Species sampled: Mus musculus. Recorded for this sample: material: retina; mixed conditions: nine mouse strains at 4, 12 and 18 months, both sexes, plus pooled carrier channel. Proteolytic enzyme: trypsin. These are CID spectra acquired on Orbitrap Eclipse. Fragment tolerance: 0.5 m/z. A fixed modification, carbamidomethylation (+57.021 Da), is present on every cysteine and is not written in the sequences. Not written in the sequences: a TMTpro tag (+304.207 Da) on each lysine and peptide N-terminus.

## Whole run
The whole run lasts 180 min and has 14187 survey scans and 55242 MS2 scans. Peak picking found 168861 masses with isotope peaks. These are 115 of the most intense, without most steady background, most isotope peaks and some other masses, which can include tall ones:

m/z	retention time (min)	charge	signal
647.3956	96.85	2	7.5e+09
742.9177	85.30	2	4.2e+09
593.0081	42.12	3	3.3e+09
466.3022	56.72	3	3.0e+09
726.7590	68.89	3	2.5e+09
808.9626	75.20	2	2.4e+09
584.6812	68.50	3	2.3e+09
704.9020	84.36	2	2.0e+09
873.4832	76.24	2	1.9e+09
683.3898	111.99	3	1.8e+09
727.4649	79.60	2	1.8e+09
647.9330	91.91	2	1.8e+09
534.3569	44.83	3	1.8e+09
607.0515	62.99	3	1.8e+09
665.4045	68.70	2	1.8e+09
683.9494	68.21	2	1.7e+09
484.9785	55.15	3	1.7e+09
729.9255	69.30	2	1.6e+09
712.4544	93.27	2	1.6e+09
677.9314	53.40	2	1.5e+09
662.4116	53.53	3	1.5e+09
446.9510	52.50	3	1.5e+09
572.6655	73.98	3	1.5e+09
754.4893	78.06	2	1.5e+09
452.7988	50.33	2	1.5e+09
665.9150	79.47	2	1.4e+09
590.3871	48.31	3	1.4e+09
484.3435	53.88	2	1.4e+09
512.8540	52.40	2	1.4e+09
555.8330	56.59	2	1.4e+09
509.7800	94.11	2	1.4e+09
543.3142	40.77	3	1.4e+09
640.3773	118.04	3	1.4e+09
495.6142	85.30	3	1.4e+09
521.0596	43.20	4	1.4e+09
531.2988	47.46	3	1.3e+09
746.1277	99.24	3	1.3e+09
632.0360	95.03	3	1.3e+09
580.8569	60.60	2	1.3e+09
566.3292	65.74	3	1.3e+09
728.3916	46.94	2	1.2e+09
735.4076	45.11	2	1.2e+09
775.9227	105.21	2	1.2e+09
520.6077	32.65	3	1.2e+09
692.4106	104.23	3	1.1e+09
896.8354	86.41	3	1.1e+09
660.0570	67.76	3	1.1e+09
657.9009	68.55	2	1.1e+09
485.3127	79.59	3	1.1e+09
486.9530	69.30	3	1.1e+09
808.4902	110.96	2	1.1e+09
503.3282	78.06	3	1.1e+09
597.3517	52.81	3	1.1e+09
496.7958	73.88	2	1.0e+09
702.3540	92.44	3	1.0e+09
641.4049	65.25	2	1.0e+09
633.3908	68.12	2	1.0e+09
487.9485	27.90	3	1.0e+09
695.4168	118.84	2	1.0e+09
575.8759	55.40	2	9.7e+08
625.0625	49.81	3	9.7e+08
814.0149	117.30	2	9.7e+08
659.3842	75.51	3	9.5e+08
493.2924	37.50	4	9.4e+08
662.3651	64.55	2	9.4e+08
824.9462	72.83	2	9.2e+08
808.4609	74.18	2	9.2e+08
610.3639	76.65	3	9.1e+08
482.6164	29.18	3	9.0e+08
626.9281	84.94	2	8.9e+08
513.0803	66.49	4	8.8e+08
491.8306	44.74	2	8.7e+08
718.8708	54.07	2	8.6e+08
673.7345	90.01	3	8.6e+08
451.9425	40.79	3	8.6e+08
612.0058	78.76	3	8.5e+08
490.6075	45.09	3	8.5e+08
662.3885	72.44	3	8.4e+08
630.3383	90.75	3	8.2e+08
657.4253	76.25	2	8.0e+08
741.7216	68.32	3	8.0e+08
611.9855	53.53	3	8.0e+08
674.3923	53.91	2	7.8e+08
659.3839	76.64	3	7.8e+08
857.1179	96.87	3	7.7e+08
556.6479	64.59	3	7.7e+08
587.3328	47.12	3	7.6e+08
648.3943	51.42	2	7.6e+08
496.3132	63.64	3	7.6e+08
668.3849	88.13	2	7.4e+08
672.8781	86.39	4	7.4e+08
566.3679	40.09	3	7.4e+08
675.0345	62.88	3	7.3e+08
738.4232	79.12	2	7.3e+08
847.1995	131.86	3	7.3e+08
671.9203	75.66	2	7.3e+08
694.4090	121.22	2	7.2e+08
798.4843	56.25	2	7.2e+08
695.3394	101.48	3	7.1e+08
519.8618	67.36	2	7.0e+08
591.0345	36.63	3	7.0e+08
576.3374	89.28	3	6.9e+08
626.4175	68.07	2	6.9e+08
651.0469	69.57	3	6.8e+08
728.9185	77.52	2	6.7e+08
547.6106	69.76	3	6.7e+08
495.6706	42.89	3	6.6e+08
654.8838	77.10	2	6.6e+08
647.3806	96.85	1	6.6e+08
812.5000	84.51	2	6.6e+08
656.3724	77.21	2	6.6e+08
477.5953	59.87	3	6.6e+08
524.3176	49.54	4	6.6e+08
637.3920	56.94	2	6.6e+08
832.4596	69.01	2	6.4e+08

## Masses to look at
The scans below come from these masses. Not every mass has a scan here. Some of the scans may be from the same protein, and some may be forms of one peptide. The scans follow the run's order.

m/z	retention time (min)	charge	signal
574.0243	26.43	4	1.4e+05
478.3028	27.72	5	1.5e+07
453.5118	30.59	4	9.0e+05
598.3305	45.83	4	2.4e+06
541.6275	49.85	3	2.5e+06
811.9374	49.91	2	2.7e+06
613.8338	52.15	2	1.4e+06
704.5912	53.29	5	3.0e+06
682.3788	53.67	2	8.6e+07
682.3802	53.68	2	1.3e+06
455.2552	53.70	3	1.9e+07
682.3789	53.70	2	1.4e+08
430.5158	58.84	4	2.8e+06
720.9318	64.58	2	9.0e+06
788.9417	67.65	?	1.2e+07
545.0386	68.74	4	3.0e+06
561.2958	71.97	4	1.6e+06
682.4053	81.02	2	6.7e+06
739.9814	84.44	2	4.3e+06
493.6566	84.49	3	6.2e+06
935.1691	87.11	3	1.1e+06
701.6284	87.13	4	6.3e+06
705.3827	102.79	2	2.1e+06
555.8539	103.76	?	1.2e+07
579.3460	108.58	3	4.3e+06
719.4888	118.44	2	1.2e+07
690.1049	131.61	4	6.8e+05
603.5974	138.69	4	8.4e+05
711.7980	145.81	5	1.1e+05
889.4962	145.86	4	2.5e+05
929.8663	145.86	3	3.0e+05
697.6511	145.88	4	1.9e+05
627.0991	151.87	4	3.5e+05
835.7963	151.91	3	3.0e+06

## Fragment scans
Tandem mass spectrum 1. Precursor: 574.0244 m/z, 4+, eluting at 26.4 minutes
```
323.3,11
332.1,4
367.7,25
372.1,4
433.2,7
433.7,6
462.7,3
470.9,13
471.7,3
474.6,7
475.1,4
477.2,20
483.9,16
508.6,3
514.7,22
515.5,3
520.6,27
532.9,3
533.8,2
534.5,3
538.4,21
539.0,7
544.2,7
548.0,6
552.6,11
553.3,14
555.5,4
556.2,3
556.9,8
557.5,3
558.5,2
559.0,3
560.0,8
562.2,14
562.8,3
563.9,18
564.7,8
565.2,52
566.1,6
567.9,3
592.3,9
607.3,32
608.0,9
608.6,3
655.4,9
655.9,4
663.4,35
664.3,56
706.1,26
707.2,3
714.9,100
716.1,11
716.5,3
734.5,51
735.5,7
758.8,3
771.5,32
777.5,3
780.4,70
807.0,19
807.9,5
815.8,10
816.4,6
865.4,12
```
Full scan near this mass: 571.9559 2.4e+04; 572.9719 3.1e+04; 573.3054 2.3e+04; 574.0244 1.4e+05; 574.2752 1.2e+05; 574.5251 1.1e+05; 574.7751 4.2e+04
Matched peaks:
y9++: 563.9
y10++ +S: 607.3
y11++ +N: 664.3
y12++ +T: 714.9
y13++ +M: 780.4
y14++ +A: 815.8
b3 +EAS: 592.3
b4 +A: 663.4
b5 +A: 734.5
b6 +M: 865.4
y14-H2O++: 807.0
y12+++ or a2: 477.2
y13+++ or y8++: 520.6
b5 isotope: 735.5
Candidate sequences:
1. EASAAMTNSSDRPCQAHR [99%]

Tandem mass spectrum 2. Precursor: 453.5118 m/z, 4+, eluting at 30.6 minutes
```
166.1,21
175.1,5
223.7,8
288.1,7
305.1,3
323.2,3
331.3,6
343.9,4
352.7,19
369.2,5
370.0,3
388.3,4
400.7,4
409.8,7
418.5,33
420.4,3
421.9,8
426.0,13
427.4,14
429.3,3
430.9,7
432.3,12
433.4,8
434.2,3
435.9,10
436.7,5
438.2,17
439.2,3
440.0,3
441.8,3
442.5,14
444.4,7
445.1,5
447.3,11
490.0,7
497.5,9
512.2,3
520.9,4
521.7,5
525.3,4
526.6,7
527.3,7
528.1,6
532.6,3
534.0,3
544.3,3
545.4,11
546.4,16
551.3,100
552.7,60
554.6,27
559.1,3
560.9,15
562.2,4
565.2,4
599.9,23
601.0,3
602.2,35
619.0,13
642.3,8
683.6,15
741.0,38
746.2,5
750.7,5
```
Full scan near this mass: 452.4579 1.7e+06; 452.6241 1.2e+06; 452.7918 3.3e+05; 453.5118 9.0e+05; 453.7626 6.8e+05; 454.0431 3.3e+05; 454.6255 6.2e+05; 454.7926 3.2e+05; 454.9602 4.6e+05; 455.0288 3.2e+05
Matched peaks:
y1 +R: 175.1
y2 +R: 331.3
y2++: 166.1
y5++ +EED: 352.7
b2++ +KL: 426.0
b4++ +QE: 554.6
b5++ +E: 619.0
b6++ +E: 683.6
b7++ +D: 741.0
b4-H2O++: 545.4
Candidate sequences:
1. KLQEEEDRR [99%]

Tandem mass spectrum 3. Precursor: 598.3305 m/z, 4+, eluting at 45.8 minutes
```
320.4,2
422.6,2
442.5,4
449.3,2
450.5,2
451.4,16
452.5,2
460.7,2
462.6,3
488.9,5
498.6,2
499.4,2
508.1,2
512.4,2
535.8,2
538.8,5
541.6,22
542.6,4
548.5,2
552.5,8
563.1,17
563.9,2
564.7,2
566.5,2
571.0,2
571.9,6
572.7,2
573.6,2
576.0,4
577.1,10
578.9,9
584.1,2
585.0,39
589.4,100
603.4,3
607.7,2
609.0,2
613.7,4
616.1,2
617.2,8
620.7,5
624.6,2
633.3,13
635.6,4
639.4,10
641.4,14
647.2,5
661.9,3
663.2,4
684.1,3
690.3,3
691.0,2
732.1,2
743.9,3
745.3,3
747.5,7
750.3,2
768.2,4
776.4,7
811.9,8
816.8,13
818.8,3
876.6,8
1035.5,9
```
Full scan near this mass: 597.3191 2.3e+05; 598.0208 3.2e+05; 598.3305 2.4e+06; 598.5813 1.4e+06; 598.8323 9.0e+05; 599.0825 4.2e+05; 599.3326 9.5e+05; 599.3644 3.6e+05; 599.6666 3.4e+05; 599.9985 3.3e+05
Matched peaks:
y1 +K: 451.4
y2 +T: 552.5
y3 +S: 639.4
y8++: 563.1
y11+++ +LGK: 577.1
b3 +QDD: 663.2
b4 +L: 776.4
b6++ +GK: 633.3
b7++ +G: 661.9
b9++ +GN: 747.5
b10++ +E: 811.9
b11++ +E: 876.6
y1 isotope: 452.5
Candidate sequences:
1. QDDLGKGGNEESTK [99%]

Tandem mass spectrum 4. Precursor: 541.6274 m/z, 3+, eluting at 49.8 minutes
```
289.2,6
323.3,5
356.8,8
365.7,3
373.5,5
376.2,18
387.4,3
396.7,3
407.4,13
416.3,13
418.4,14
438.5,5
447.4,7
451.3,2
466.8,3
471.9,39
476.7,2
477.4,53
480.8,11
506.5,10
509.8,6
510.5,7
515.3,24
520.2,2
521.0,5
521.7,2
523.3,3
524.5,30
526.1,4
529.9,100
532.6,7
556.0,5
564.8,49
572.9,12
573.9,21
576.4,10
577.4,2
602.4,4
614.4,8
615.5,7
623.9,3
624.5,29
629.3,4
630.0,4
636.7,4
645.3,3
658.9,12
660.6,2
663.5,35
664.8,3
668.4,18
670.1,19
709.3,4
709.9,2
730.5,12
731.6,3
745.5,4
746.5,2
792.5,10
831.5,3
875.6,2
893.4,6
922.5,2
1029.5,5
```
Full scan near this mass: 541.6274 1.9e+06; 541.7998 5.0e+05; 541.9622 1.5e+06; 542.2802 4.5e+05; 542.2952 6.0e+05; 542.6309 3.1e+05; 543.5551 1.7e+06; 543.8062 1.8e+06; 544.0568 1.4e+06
Matched peaks:
y2 +NR: 289.2
y3 +S: 376.2
y4 +T: 477.4
y5 +V: 576.4
y6 +S: 663.5
y7 +E: 792.5
y7++: 396.7
y8 +T: 893.4
y8++: 447.4
b1 +L: 418.4
b2 +P: 515.3
b3 +S: 602.4
b4 +Q: 730.5
b5 +T: 831.5
b5++: 416.3
b6++ +E: 480.8
b7++ +S: 524.5
b8++ +V: 573.9
b9++ +T: 624.5
b6-H2O++: 471.9
b8-H2O++: 564.8
b10-H2O++: 658.9
y5 isotope: 577.4
b4 isotope: 731.6
Candidate sequences:
1. LPSQTESVTSNR [99%]

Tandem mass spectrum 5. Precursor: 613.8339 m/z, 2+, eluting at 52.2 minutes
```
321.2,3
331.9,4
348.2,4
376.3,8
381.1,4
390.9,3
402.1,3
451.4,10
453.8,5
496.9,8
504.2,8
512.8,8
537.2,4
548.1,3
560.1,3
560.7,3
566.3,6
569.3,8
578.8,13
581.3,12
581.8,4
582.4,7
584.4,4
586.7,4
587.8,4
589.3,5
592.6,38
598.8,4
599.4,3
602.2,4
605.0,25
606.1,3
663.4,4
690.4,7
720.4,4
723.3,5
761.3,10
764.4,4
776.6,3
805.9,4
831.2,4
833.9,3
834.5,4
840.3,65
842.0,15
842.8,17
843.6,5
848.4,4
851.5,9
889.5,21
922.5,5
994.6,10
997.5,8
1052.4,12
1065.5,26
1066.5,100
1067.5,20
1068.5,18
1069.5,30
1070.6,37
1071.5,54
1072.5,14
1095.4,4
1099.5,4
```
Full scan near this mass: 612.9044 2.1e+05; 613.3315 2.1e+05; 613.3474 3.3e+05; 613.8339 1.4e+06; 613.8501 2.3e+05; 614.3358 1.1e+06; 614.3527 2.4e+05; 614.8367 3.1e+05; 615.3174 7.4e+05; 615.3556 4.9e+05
Matched peaks:
y4: 537.2
y5 +W: 723.3
y6 +Q: 851.5
b1 +A: 376.3
b2 +Q: 504.2
b3 +W: 690.4
b4 +A: 761.3
b5 +Q: 889.5
b6 +Y: 1052.4
y2-NH3: 321.2
a1: 348.2
precursor-H2O++: 605.0
Candidate sequences:
1. AQWAQYR [90%]

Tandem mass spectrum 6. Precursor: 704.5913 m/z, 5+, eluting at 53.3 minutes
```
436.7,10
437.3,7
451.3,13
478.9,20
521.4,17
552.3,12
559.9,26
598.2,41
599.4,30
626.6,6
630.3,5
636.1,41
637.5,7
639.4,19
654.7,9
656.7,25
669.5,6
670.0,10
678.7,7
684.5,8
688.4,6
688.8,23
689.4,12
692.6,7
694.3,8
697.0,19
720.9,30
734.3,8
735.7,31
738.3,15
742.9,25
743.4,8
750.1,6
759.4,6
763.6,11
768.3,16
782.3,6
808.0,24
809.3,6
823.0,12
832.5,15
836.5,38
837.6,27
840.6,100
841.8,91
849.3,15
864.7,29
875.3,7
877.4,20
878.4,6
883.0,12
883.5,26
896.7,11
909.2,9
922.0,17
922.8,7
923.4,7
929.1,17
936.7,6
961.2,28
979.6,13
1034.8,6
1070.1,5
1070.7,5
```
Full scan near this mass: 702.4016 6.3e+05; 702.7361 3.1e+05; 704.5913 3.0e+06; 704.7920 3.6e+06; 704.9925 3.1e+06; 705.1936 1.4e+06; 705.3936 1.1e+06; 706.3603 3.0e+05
Against scan 3, the neutral mass is about 1128.63 Da heavier. The peaks in common include scan 3's y1, y2 and y3.
Matched peaks:
y1 +K: 451.3
y2 +T: 552.3
y3 +S: 639.4
y4 +E: 768.3
y10++: 808.0
y11++ +L: 864.7
y12++ +D: 922.0
y13++ +D: 979.6
y15+++ +KQ: 840.6
y17+++ +HE: 929.1
b5++: 436.7
b10++: 896.7
b10+++: 598.2
b11+++ or b3: 636.1
Candidate sequences:
1. TMVVHEKQDDLGKGGNEESTK [99%]

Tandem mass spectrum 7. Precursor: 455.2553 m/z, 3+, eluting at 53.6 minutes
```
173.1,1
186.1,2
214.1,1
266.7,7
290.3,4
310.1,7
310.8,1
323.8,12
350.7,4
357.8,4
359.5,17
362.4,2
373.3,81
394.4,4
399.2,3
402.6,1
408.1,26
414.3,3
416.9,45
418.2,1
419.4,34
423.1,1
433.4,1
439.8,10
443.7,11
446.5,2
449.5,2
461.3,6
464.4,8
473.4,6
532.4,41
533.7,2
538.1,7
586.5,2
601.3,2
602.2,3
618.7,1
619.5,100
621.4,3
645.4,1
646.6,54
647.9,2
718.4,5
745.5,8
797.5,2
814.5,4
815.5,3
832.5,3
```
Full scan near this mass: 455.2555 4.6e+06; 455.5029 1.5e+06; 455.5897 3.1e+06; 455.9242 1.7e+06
Matched peaks:
y2 +DR: 290.3
y3 +E: 419.4
y4 +I: 532.4
y5 +S: 619.5
y6 +V: 718.4
y6++: 359.5
b2 +GV: 461.3
b4 +AN: 646.6
b4++: 323.8
b5 +V: 745.5
b5++: 373.3
b7++ +SI: 473.4
b8++ +E: 538.1
b7-H2O++: 464.4
b6-H2O++ or y7-H2O++: 408.1
y7++ or b6++: 416.9
precursor-H2O+++: 449.5
Candidate sequences:
1. GVANVSIEDR [99%]

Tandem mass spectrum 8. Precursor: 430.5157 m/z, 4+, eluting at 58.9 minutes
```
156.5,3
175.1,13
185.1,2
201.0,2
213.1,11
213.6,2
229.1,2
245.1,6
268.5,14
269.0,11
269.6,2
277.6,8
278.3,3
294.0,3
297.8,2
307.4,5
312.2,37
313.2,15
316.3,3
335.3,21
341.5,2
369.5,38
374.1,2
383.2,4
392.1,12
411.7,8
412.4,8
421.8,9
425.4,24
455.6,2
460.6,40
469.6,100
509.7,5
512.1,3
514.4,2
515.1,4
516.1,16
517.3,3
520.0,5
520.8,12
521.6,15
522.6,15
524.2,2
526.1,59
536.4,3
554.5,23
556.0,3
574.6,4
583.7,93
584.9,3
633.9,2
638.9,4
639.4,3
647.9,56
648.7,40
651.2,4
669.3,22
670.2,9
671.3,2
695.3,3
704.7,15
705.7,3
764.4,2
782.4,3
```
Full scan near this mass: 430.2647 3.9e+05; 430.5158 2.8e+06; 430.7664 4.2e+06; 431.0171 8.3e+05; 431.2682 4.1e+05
Matched peaks:
y1 +R: 175.1
y2 +H: 312.2
y3 +L: 425.4
y4 +E: 554.5
y5 +D: 669.3
y5++: 335.3
y6 +L: 782.4
y6++: 392.1
b1++ +K: 369.5
b3++ +LS: 469.6
b4++ +L: 526.1
b5++ +D: 583.7
b6++ +E: 647.9
b7++ +L: 704.7
b8+++ +H: 516.1
y5 isotope: 670.2
Candidate sequences:
1. KLSLDELHR [99%]

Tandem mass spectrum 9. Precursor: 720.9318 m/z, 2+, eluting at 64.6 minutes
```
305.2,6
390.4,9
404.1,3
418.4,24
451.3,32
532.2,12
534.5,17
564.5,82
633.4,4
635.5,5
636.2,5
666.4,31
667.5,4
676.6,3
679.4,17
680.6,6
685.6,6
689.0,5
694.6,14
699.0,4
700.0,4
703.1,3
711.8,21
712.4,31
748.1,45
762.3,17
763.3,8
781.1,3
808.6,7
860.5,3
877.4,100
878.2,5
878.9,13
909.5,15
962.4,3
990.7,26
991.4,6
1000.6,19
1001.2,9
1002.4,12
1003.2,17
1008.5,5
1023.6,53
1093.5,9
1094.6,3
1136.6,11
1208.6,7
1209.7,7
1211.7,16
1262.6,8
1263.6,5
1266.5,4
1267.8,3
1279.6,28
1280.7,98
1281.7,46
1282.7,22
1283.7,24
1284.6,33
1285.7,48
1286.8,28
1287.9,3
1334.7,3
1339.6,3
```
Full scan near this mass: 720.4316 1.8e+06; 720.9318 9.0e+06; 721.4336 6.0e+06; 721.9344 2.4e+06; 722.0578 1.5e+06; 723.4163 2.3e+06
Matched peaks:
y1 +K: 451.3
y2 +I: 564.5
y3 +D: 679.4
y4 +E: 808.6
y5 +T: 909.5
y6 +N: 1023.6
b1 +L: 418.4
b2 +N: 532.2
b3 +T: 633.4
b4 +E: 762.3
b5 +D: 877.4
b6 +I: 990.7
b5-NH3: 860.5
a1: 390.4
a6: 962.4
precursor-H2O++: 711.8
b4 isotope: 763.3
b5 isotope: 878.2
Candidate sequences:
1. LNTEDIK [99%]

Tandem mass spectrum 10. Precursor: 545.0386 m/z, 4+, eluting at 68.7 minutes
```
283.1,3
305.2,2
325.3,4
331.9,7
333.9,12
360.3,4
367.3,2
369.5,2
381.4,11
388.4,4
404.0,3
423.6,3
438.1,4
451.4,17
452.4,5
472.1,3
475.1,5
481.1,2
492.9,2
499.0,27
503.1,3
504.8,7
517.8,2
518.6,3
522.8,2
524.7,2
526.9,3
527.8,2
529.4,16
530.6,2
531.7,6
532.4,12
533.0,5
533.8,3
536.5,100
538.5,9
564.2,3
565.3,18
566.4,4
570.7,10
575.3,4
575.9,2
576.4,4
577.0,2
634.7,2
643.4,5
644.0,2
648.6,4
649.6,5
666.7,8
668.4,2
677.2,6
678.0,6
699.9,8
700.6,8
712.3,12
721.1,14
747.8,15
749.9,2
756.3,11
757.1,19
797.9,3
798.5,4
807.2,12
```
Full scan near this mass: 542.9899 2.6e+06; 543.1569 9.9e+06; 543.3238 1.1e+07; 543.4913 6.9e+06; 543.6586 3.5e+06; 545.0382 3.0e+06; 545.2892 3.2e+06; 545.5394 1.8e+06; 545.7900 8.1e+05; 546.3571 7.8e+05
Matched peaks:
y1 +K: 451.4
y2 +N: 565.3
y3++ +T: 333.9
b4++: 381.4
b10++: 721.1
b11++ +A: 756.3
b12++ +T: 807.2
y1 isotope: 452.4
y2 isotope: 566.4
Candidate sequences:
1. GHYVLCDFGSATNK [99%]

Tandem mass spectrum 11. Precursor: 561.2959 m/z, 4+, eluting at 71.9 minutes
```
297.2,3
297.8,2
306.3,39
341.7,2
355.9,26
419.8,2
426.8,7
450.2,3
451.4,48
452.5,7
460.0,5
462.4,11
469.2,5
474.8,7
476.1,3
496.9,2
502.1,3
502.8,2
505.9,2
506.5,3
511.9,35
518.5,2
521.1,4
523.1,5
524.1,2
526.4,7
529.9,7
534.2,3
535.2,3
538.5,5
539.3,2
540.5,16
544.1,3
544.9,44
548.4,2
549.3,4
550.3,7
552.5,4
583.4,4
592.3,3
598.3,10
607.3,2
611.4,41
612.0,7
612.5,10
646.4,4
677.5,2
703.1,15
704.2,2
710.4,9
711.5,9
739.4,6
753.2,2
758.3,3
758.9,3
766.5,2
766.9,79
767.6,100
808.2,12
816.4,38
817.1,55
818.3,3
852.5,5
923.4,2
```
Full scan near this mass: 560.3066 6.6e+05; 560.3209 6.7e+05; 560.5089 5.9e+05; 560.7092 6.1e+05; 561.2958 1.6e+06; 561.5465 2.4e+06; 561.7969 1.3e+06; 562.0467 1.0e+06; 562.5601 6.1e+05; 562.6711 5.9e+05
Matched peaks:
y1 +K: 451.4
y2 +C: 611.4
y2++: 306.3
y3 +V: 710.4
y3++: 355.9
b2 +MF: 583.4
b9++: 703.1
b10++ +Q: 766.9
b11++ +V: 816.4
y1 isotope: 452.5
Candidate sequences:
1. MFVNNEHDLQVCK [99%]

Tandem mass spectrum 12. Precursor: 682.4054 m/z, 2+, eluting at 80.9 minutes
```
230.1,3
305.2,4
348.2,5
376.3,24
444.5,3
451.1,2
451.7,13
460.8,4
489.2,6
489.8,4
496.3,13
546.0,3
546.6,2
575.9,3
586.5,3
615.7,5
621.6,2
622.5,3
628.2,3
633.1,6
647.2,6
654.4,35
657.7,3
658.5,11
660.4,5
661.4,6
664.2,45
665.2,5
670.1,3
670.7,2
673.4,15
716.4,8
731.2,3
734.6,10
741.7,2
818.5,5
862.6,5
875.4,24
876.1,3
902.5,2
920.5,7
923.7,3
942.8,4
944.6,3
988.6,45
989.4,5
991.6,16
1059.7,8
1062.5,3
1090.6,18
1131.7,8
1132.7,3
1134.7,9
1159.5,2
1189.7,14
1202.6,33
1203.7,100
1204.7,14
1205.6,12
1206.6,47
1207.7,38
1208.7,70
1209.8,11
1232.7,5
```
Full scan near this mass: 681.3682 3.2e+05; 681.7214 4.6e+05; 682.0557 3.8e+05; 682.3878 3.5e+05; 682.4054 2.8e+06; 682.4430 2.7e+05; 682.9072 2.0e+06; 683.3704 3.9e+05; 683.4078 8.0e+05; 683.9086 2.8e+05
Matched peaks:
y7: 818.5
y8 +G: 875.4
y9 +L: 988.6
b1 +A: 376.3
b2 +L: 489.2
b5 +GST: 734.6
b6 +W: 920.5
b7 +A: 991.6
b8 +V: 1090.6
b9 +V: 1189.7
b5-H2O: 716.4
b6-H2O: 902.5
a1: 348.2
precursor-H2O++: 673.4
y9 isotope: 989.4
Candidate sequences:
1. ALGSTWAVVR [99%]

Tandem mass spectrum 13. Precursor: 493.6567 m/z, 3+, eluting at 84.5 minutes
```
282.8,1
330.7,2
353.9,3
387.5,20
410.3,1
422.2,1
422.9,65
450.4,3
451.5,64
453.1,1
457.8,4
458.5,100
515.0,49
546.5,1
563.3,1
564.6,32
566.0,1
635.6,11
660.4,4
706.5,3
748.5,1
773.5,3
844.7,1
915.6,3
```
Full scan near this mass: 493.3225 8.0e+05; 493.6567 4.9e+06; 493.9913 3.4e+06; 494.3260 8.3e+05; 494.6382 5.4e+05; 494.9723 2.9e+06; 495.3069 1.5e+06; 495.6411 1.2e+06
Matched peaks:
y1 +K: 451.5
y2 +L: 564.6
y3 +A: 635.6
b5: 844.7
b5++: 422.9
b6 +A: 915.6
b6++: 458.5
b7++ +L: 515.0
Candidate sequences:
1. IQALNALK [90%]
2. RAALQALK [5%]
More than one sequence is compatible with the scan.

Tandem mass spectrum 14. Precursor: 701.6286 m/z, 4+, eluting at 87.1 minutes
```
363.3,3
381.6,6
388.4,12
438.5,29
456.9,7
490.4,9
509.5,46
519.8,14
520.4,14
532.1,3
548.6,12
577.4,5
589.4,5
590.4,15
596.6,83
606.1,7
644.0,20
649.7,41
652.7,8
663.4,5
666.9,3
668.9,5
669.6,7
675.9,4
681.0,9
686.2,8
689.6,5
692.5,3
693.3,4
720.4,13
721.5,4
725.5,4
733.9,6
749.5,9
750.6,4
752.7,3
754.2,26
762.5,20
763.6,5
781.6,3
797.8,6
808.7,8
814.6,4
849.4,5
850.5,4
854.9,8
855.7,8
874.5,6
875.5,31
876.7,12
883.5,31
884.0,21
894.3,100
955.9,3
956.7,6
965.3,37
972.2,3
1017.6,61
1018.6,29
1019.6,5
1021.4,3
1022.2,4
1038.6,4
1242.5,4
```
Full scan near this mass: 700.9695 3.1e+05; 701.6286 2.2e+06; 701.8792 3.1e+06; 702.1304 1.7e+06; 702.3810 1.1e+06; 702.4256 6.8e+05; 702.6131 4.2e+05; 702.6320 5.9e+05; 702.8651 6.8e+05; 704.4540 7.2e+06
Matched peaks:
y3 +TSR: 363.3
y7: 663.4
y8 +G: 720.4
y9 +E: 849.4
y11 +PA: 1017.6
y11++: 509.5
y12++ +K: 725.5
y13++ +G: 754.2
y15++ +DS: 854.9
y16++ +G: 883.5
y17++ +Y: 965.3
y17+++: 644.0
b4: 762.5
b5 +L: 875.5
b5++: 438.5
b6 +Y: 1038.6
b7++ +G: 548.6
b11++: 894.3
y8 isotope: 721.5
b4 isotope: 763.6
b5 isotope: 876.7
y11 isotope: 1018.6
Candidate sequences:
1. LCALLYGDSGKPAEGGGSVTSR [99%]

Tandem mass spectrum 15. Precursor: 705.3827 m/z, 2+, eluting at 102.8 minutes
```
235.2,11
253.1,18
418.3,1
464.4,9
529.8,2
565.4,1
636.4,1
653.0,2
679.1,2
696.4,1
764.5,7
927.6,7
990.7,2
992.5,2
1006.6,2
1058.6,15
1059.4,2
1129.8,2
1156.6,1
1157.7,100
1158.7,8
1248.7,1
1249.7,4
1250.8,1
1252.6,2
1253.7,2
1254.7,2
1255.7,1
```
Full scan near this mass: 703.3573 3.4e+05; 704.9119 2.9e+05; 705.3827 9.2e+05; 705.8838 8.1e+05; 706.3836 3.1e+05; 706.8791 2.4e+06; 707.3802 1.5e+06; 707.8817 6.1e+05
Matched peaks:
y2 +PH: 253.1
b1 +I: 418.3
b2 +F: 565.4
b3 +A: 636.4
b4 +Q: 764.5
b5 +Y: 927.6
b6 +M: 1058.6
b7 +V: 1157.7
b8 +P: 1254.7
y2-H2O: 235.2
a7: 1129.8
b6 isotope: 1059.4
b7 isotope: 1158.7
b8 isotope: 1255.7
Candidate sequences:
1. IFAQYMVPH [99%]

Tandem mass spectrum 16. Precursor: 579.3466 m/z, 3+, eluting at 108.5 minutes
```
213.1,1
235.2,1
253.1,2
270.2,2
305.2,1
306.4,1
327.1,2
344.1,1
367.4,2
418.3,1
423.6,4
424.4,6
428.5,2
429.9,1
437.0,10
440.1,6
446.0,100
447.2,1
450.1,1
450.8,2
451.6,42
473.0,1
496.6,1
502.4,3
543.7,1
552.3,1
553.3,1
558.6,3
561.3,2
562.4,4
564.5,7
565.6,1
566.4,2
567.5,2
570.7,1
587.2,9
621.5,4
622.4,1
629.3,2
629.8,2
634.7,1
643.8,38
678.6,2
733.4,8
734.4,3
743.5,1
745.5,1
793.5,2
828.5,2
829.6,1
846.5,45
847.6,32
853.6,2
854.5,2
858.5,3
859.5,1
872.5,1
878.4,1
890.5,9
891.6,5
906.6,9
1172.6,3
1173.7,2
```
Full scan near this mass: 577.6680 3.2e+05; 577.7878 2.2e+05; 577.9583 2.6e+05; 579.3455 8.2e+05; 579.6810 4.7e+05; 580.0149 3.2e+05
Matched peaks:
y1 +K: 451.6
y2 +L: 564.5
y3 +G: 621.5
y4 +G: 678.6
y5 +D: 793.5
y6 +P: 890.5
y6++: 446.0
y7++ +I: 502.4
b3 +IWE: 733.4
b4 +I: 846.5
b8: 1172.6
b8++: 587.2
b9++ +L: 643.8
y6-H2O++: 437.0
b4-H2O: 828.5
y2 isotope: 565.6
y3 isotope: 622.4
b3 isotope: 734.4
b4-H2O isotope: 829.6
y6 isotope: 891.6
b8 isotope: 1173.7
Candidate sequences:
1. IWEIPDGGLK [99%]

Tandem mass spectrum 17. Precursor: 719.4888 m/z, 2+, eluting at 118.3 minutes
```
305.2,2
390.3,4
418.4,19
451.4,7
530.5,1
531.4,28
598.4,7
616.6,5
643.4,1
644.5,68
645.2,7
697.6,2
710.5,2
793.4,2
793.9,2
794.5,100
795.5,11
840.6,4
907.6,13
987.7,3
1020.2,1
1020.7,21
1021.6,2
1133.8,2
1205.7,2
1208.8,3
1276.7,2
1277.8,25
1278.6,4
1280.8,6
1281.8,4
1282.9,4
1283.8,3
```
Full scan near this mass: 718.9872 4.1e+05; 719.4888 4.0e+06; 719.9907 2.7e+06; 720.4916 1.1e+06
Matched peaks:
y1 +K: 451.4
y2 +F: 598.4
y3 +V: 697.6
y4 +P: 794.5
y5 +I: 907.6
y6 +L: 1020.7
b1 +I: 418.4
b2 +L: 531.4
b3 +I: 644.5
b5 +PV: 840.6
b6 +F: 987.7
a1: 390.3
a3: 616.6
y4 isotope: 795.5
y6 isotope: 1021.6
Candidate sequences:
1. ILIPVFK [99%]

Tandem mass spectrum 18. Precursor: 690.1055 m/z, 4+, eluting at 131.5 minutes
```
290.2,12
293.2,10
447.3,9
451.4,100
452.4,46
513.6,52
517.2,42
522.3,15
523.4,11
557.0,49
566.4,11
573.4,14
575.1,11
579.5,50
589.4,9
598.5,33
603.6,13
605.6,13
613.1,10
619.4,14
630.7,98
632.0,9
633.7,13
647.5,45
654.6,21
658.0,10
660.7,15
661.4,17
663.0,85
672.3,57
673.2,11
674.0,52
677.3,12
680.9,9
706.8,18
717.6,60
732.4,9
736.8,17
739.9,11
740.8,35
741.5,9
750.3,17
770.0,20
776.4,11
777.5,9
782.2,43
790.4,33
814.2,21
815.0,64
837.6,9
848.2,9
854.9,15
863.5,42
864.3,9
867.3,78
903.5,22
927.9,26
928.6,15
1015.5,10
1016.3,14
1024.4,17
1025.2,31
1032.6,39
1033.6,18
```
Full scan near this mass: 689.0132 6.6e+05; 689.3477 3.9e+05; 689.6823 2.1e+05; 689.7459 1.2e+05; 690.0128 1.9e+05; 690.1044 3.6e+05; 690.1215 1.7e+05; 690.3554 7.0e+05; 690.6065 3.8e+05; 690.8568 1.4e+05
Matched peaks:
y1 +K: 451.4
y2 +Q: 579.5
y2++: 290.2
y7++: 557.0
y9++ +SF: 674.0
y10++ +S: 717.6
y11++ +E: 782.2
y12++ +Y: 863.5
y13++ +E: 927.9
b2 +IV: 517.2
b4 +SW: 790.4
b5 +L: 903.5
b6 +E: 1032.6
b12++: 867.3
b15++ +GEE: 1024.4
b6 isotope: 1033.6
Candidate sequences:
1. IVSWLEYESSFSGEEMQK [99%]

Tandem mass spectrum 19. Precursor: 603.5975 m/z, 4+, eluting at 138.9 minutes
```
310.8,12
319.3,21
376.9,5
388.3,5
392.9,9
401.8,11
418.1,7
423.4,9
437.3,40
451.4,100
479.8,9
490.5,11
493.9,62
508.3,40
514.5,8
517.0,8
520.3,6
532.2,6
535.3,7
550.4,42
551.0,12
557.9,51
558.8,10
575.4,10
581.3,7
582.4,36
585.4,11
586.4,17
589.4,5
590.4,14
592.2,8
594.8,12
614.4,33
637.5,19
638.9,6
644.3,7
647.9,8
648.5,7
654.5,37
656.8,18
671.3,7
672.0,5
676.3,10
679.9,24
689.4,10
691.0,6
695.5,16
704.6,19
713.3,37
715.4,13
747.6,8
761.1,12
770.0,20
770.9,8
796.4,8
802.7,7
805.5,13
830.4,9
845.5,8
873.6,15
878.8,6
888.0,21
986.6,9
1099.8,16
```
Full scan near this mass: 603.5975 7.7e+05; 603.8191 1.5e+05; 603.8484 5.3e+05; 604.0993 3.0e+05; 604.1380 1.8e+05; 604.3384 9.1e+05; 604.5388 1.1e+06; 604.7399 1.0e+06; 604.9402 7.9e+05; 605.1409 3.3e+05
Matched peaks:
y1 +K: 451.4
y2 +W: 637.5
y2++: 319.3
y3++ +D: 376.9
y6++ +SET: 535.3
y8++ +DQ: 656.8
y9++ +I: 713.3
y10++ +L: 770.0
y11++ +A: 805.5
b4: 689.4
b5 +L: 802.7
b6 +A: 873.6
b6++: 437.3
b7 +L: 986.6
b7++: 493.9
b8 +I: 1099.8
b8++: 550.4
b10++ +DQ: 672.0
b11++ +S: 715.4
b13++ +ET: 830.4
b14++ +D: 888.0
y8-H2O++: 647.9
y9-H2O++: 704.6
y10-H2O++: 761.1
Candidate sequences:
1. ILGTLALIDQSETDWK [99%]

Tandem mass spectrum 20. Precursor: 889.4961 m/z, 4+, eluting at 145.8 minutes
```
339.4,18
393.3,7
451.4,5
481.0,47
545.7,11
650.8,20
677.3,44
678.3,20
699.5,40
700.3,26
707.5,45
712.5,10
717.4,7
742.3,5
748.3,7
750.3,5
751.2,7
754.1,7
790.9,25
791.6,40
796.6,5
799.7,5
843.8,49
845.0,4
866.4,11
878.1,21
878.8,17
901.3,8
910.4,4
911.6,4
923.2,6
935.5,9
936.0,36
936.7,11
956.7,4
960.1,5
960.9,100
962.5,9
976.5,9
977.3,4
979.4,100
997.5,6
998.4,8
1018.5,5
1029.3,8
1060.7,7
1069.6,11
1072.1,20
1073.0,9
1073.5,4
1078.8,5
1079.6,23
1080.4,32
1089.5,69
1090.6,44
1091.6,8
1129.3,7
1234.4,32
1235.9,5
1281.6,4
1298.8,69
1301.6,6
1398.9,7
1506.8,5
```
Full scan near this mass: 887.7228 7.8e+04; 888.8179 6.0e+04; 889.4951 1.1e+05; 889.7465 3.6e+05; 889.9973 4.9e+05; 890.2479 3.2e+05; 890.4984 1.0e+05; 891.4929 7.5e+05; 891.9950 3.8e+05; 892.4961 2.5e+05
Matched peaks:
y1 +K: 451.4
y3 +PE: 677.3
y3++: 339.4
y4 +A: 748.3
y6++ +PD: 481.0
y13++: 878.1
y14++ +D: 935.5
y15++ +S: 979.4
y17++ +SV: 1072.1
b5: 717.4
b8 +DSG: 976.5
b9 +I: 1089.5
b15++: 843.8
b19++: 1079.6
b14-H2O++: 790.9
y9++ or b11++: 650.8
y10++ or b5-H2O: 699.5
y3 isotope: 678.3
b8 isotope: 977.3
b9 isotope: 1090.6
Candidate sequences:
1. GGQAVDSGIPLLSVSDPFIPLQVPDAPEK [90%]

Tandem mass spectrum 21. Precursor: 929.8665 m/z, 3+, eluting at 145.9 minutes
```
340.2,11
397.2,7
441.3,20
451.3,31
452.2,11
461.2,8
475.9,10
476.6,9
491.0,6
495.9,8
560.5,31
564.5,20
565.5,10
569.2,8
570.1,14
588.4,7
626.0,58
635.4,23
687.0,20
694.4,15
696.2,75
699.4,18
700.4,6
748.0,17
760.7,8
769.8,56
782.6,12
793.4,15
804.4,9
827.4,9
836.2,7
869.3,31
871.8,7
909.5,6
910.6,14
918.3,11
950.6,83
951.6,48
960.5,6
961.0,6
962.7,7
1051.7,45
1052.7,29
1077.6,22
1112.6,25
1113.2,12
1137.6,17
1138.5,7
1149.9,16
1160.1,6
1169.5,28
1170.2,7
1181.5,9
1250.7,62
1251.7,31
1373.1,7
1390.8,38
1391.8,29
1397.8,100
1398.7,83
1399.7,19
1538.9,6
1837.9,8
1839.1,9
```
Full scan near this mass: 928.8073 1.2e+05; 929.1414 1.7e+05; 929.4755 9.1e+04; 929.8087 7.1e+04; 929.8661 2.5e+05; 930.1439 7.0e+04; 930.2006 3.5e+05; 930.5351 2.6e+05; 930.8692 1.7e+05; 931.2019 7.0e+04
Matched peaks:
y1 +K: 451.3
y2 +I: 564.5
y3 +A: 635.4
y4 +F: 782.6
y6 +PA: 950.6
y6++: 475.9
y7 +T: 1051.7
y10 +PLE: 1390.8
y10++: 696.2
y11++ +F: 769.8
b3 +ELF: 694.4
b4 +V: 793.4
b4++: 397.2
b5++ +Q: 461.2
b7 +SE: 1137.6
b8 +I: 1250.7
b8++: 626.0
b9 +F: 1397.8
b9++: 699.4
b10++ +P: 748.0
b11++ +L: 804.4
b12++ +E: 869.3
b13 +T: 1837.9
y10-H2O++: 687.0
y11-H2O++: 760.7
b13-H2O++: 910.6
b18-H2O++: 1160.1
y1 isotope: 452.2
y6 isotope: 951.6
y7 isotope: 1052.7
b7 isotope: 1138.5
b8 isotope: 1251.7
y10 isotope: 1391.8
b9 isotope: 1398.7
Candidate sequences:
1. ELFVQSEIFPLETPAFAIK [99%]

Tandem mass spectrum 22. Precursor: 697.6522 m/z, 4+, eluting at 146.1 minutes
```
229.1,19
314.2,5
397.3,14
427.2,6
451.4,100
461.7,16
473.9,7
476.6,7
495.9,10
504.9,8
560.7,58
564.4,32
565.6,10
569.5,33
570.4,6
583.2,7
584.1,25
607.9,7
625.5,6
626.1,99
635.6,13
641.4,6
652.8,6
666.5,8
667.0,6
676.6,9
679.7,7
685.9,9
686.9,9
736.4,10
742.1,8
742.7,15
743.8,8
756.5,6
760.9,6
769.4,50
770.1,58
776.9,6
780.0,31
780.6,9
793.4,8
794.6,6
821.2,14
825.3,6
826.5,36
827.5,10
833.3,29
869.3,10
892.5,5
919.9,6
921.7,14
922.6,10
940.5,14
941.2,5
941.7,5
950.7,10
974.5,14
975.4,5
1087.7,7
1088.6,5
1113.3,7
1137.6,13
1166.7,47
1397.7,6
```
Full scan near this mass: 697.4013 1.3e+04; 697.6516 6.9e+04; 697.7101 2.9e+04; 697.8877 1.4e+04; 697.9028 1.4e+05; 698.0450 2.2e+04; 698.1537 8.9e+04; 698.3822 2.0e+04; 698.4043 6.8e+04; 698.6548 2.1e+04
The same neutral mass as scan 21, in a different charge state and at about the same time. The peaks in common include that scan's b8++, b9, b12++, y1, y2, y3, y6 and y11++.
Matched peaks:
y1 +K: 451.4
y2 +I: 564.4
y3 +A: 635.6
y6 +PAF: 950.7
y11++: 769.4
y12++ +I: 826.5
b4: 793.4
b4++: 397.3
b5 +Q: 921.7
b7 +SE: 1137.6
b7++: 569.5
b8++ +I: 626.1
b9 +F: 1397.7
b12++ +PLE: 869.3
b13++ +T: 919.9
b3-H2O: 676.6
a3: 666.5
b5 isotope: 922.6
Candidate sequences:
1. ELFVQSEIFPLETPAFAIK [99%]

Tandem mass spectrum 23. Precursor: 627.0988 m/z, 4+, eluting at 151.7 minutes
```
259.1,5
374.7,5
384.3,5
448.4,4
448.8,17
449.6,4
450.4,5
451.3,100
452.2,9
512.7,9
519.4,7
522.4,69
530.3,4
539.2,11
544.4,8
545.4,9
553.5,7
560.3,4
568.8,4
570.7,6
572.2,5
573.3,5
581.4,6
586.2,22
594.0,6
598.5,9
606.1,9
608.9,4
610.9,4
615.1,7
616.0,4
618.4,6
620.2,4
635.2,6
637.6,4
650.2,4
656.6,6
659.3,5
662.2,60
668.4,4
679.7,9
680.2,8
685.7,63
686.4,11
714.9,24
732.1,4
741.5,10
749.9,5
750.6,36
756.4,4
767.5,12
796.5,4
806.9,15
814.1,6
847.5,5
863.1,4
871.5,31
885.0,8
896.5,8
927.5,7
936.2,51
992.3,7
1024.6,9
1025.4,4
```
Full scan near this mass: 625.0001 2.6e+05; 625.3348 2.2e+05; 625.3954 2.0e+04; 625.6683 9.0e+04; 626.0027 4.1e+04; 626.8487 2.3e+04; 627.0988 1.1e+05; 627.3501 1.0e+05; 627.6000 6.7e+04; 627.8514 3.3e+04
Matched peaks:
y1 +K: 451.3
y2 +A: 522.4
b2 +TI: 519.4
b4 +TF: 767.5
b5 +E: 896.5
b5++: 448.8
b6 +Q: 1024.6
b9++ +FQE: 714.9
b10++ +A: 750.6
b11++ +L: 806.9
b12++ +E: 871.5
b13++ +E: 936.2
y10++ or b10-H2O++: 741.5
y1 isotope: 452.2
b6 isotope: 1025.4
Candidate sequences:
1. TITFEQFQEALEELAK [99%]

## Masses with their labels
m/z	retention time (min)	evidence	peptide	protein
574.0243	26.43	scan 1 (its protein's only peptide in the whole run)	EASAAMTNSSDRPCQAHR	Spats2 (rests on one peptide)
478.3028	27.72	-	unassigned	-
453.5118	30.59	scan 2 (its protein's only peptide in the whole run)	KLQEEEDRR	Mindy2 (rests on one peptide)
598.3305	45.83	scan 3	QDDLGKGGNEESTK	Sod1
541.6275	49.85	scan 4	LPSQTESVTSNR	Aak1
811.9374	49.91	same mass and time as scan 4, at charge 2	LPSQTESVTSNR	Aak1
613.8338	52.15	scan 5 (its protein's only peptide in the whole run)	AQWAQYR	Rabep1 (rests on one peptide)
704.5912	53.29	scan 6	TMVVHEKQDDLGKGGNEESTK	Sod1
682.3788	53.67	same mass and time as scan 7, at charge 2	GVANVSIEDR	Sod1
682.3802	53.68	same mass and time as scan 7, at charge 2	GVANVSIEDR	Sod1
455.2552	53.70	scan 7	GVANVSIEDR	Sod1
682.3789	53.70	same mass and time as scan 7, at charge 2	GVANVSIEDR	Sod1
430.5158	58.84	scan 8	KLSLDELHR	Atp1a1
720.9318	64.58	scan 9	LNTEDIK	Acly
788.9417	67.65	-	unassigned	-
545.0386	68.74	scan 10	GHYVLCDFGSATNK	Aak1
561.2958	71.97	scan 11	MFVNNEHDLQVCK	Aak1
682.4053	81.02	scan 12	ALGSTWAVVR	Tlcd3b
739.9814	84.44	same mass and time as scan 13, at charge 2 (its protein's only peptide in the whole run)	IQALNALK	Armc12 (rests on one peptide)
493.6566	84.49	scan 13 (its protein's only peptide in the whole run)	IQALNALK	Armc12 (rests on one peptide)
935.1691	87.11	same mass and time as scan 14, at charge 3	LCALLYGDSGKPAEGGGSVTSR	Gad2
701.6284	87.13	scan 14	LCALLYGDSGKPAEGGGSVTSR	Gad2
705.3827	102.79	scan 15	IFAQYMVPH	Pds5b
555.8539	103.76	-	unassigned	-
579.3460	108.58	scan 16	IWEIPDGGLK	Coro2b
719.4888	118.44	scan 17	ILIPVFK	Acly
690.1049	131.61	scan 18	IVSWLEYESSFSGEEMQK	Fkbp4
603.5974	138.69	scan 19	ILGTLALIDQSETDWK	Ppa2
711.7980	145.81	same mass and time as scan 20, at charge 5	GGQAVDSGIPLLSVSDPFIPLQVPDAPEK	Aak1
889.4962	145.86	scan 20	GGQAVDSGIPLLSVSDPFIPLQVPDAPEK	Aak1
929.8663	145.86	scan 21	ELFVQSEIFPLETPAFAIK	Gmps
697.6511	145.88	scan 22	ELFVQSEIFPLETPAFAIK	Gmps
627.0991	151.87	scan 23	TITFEQFQEALEELAK	Tppp
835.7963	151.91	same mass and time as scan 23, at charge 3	TITFEQFQEALEELAK	Tppp

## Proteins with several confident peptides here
- Scans 3, 6 and 7: 3 peptides of Superoxide dismutase [Cu-Zn] (Sod1, P08228). These scans cover residues 94-103 and 117-137 of its 154 residues.
- Scans 4, 10, 11 and 20: 4 peptides of AP2-associated protein kinase 1 (Aak1, Q3UHJ0). These scans cover residues 76-88, 188-201, 760-788 and 842-853 of its 959 residues.
- Scans 9 and 17: 2 peptides of ATP-citrate synthase (Acly, Q91V92). These scans cover residues 160-166 and 538-544 of its 1091 residues.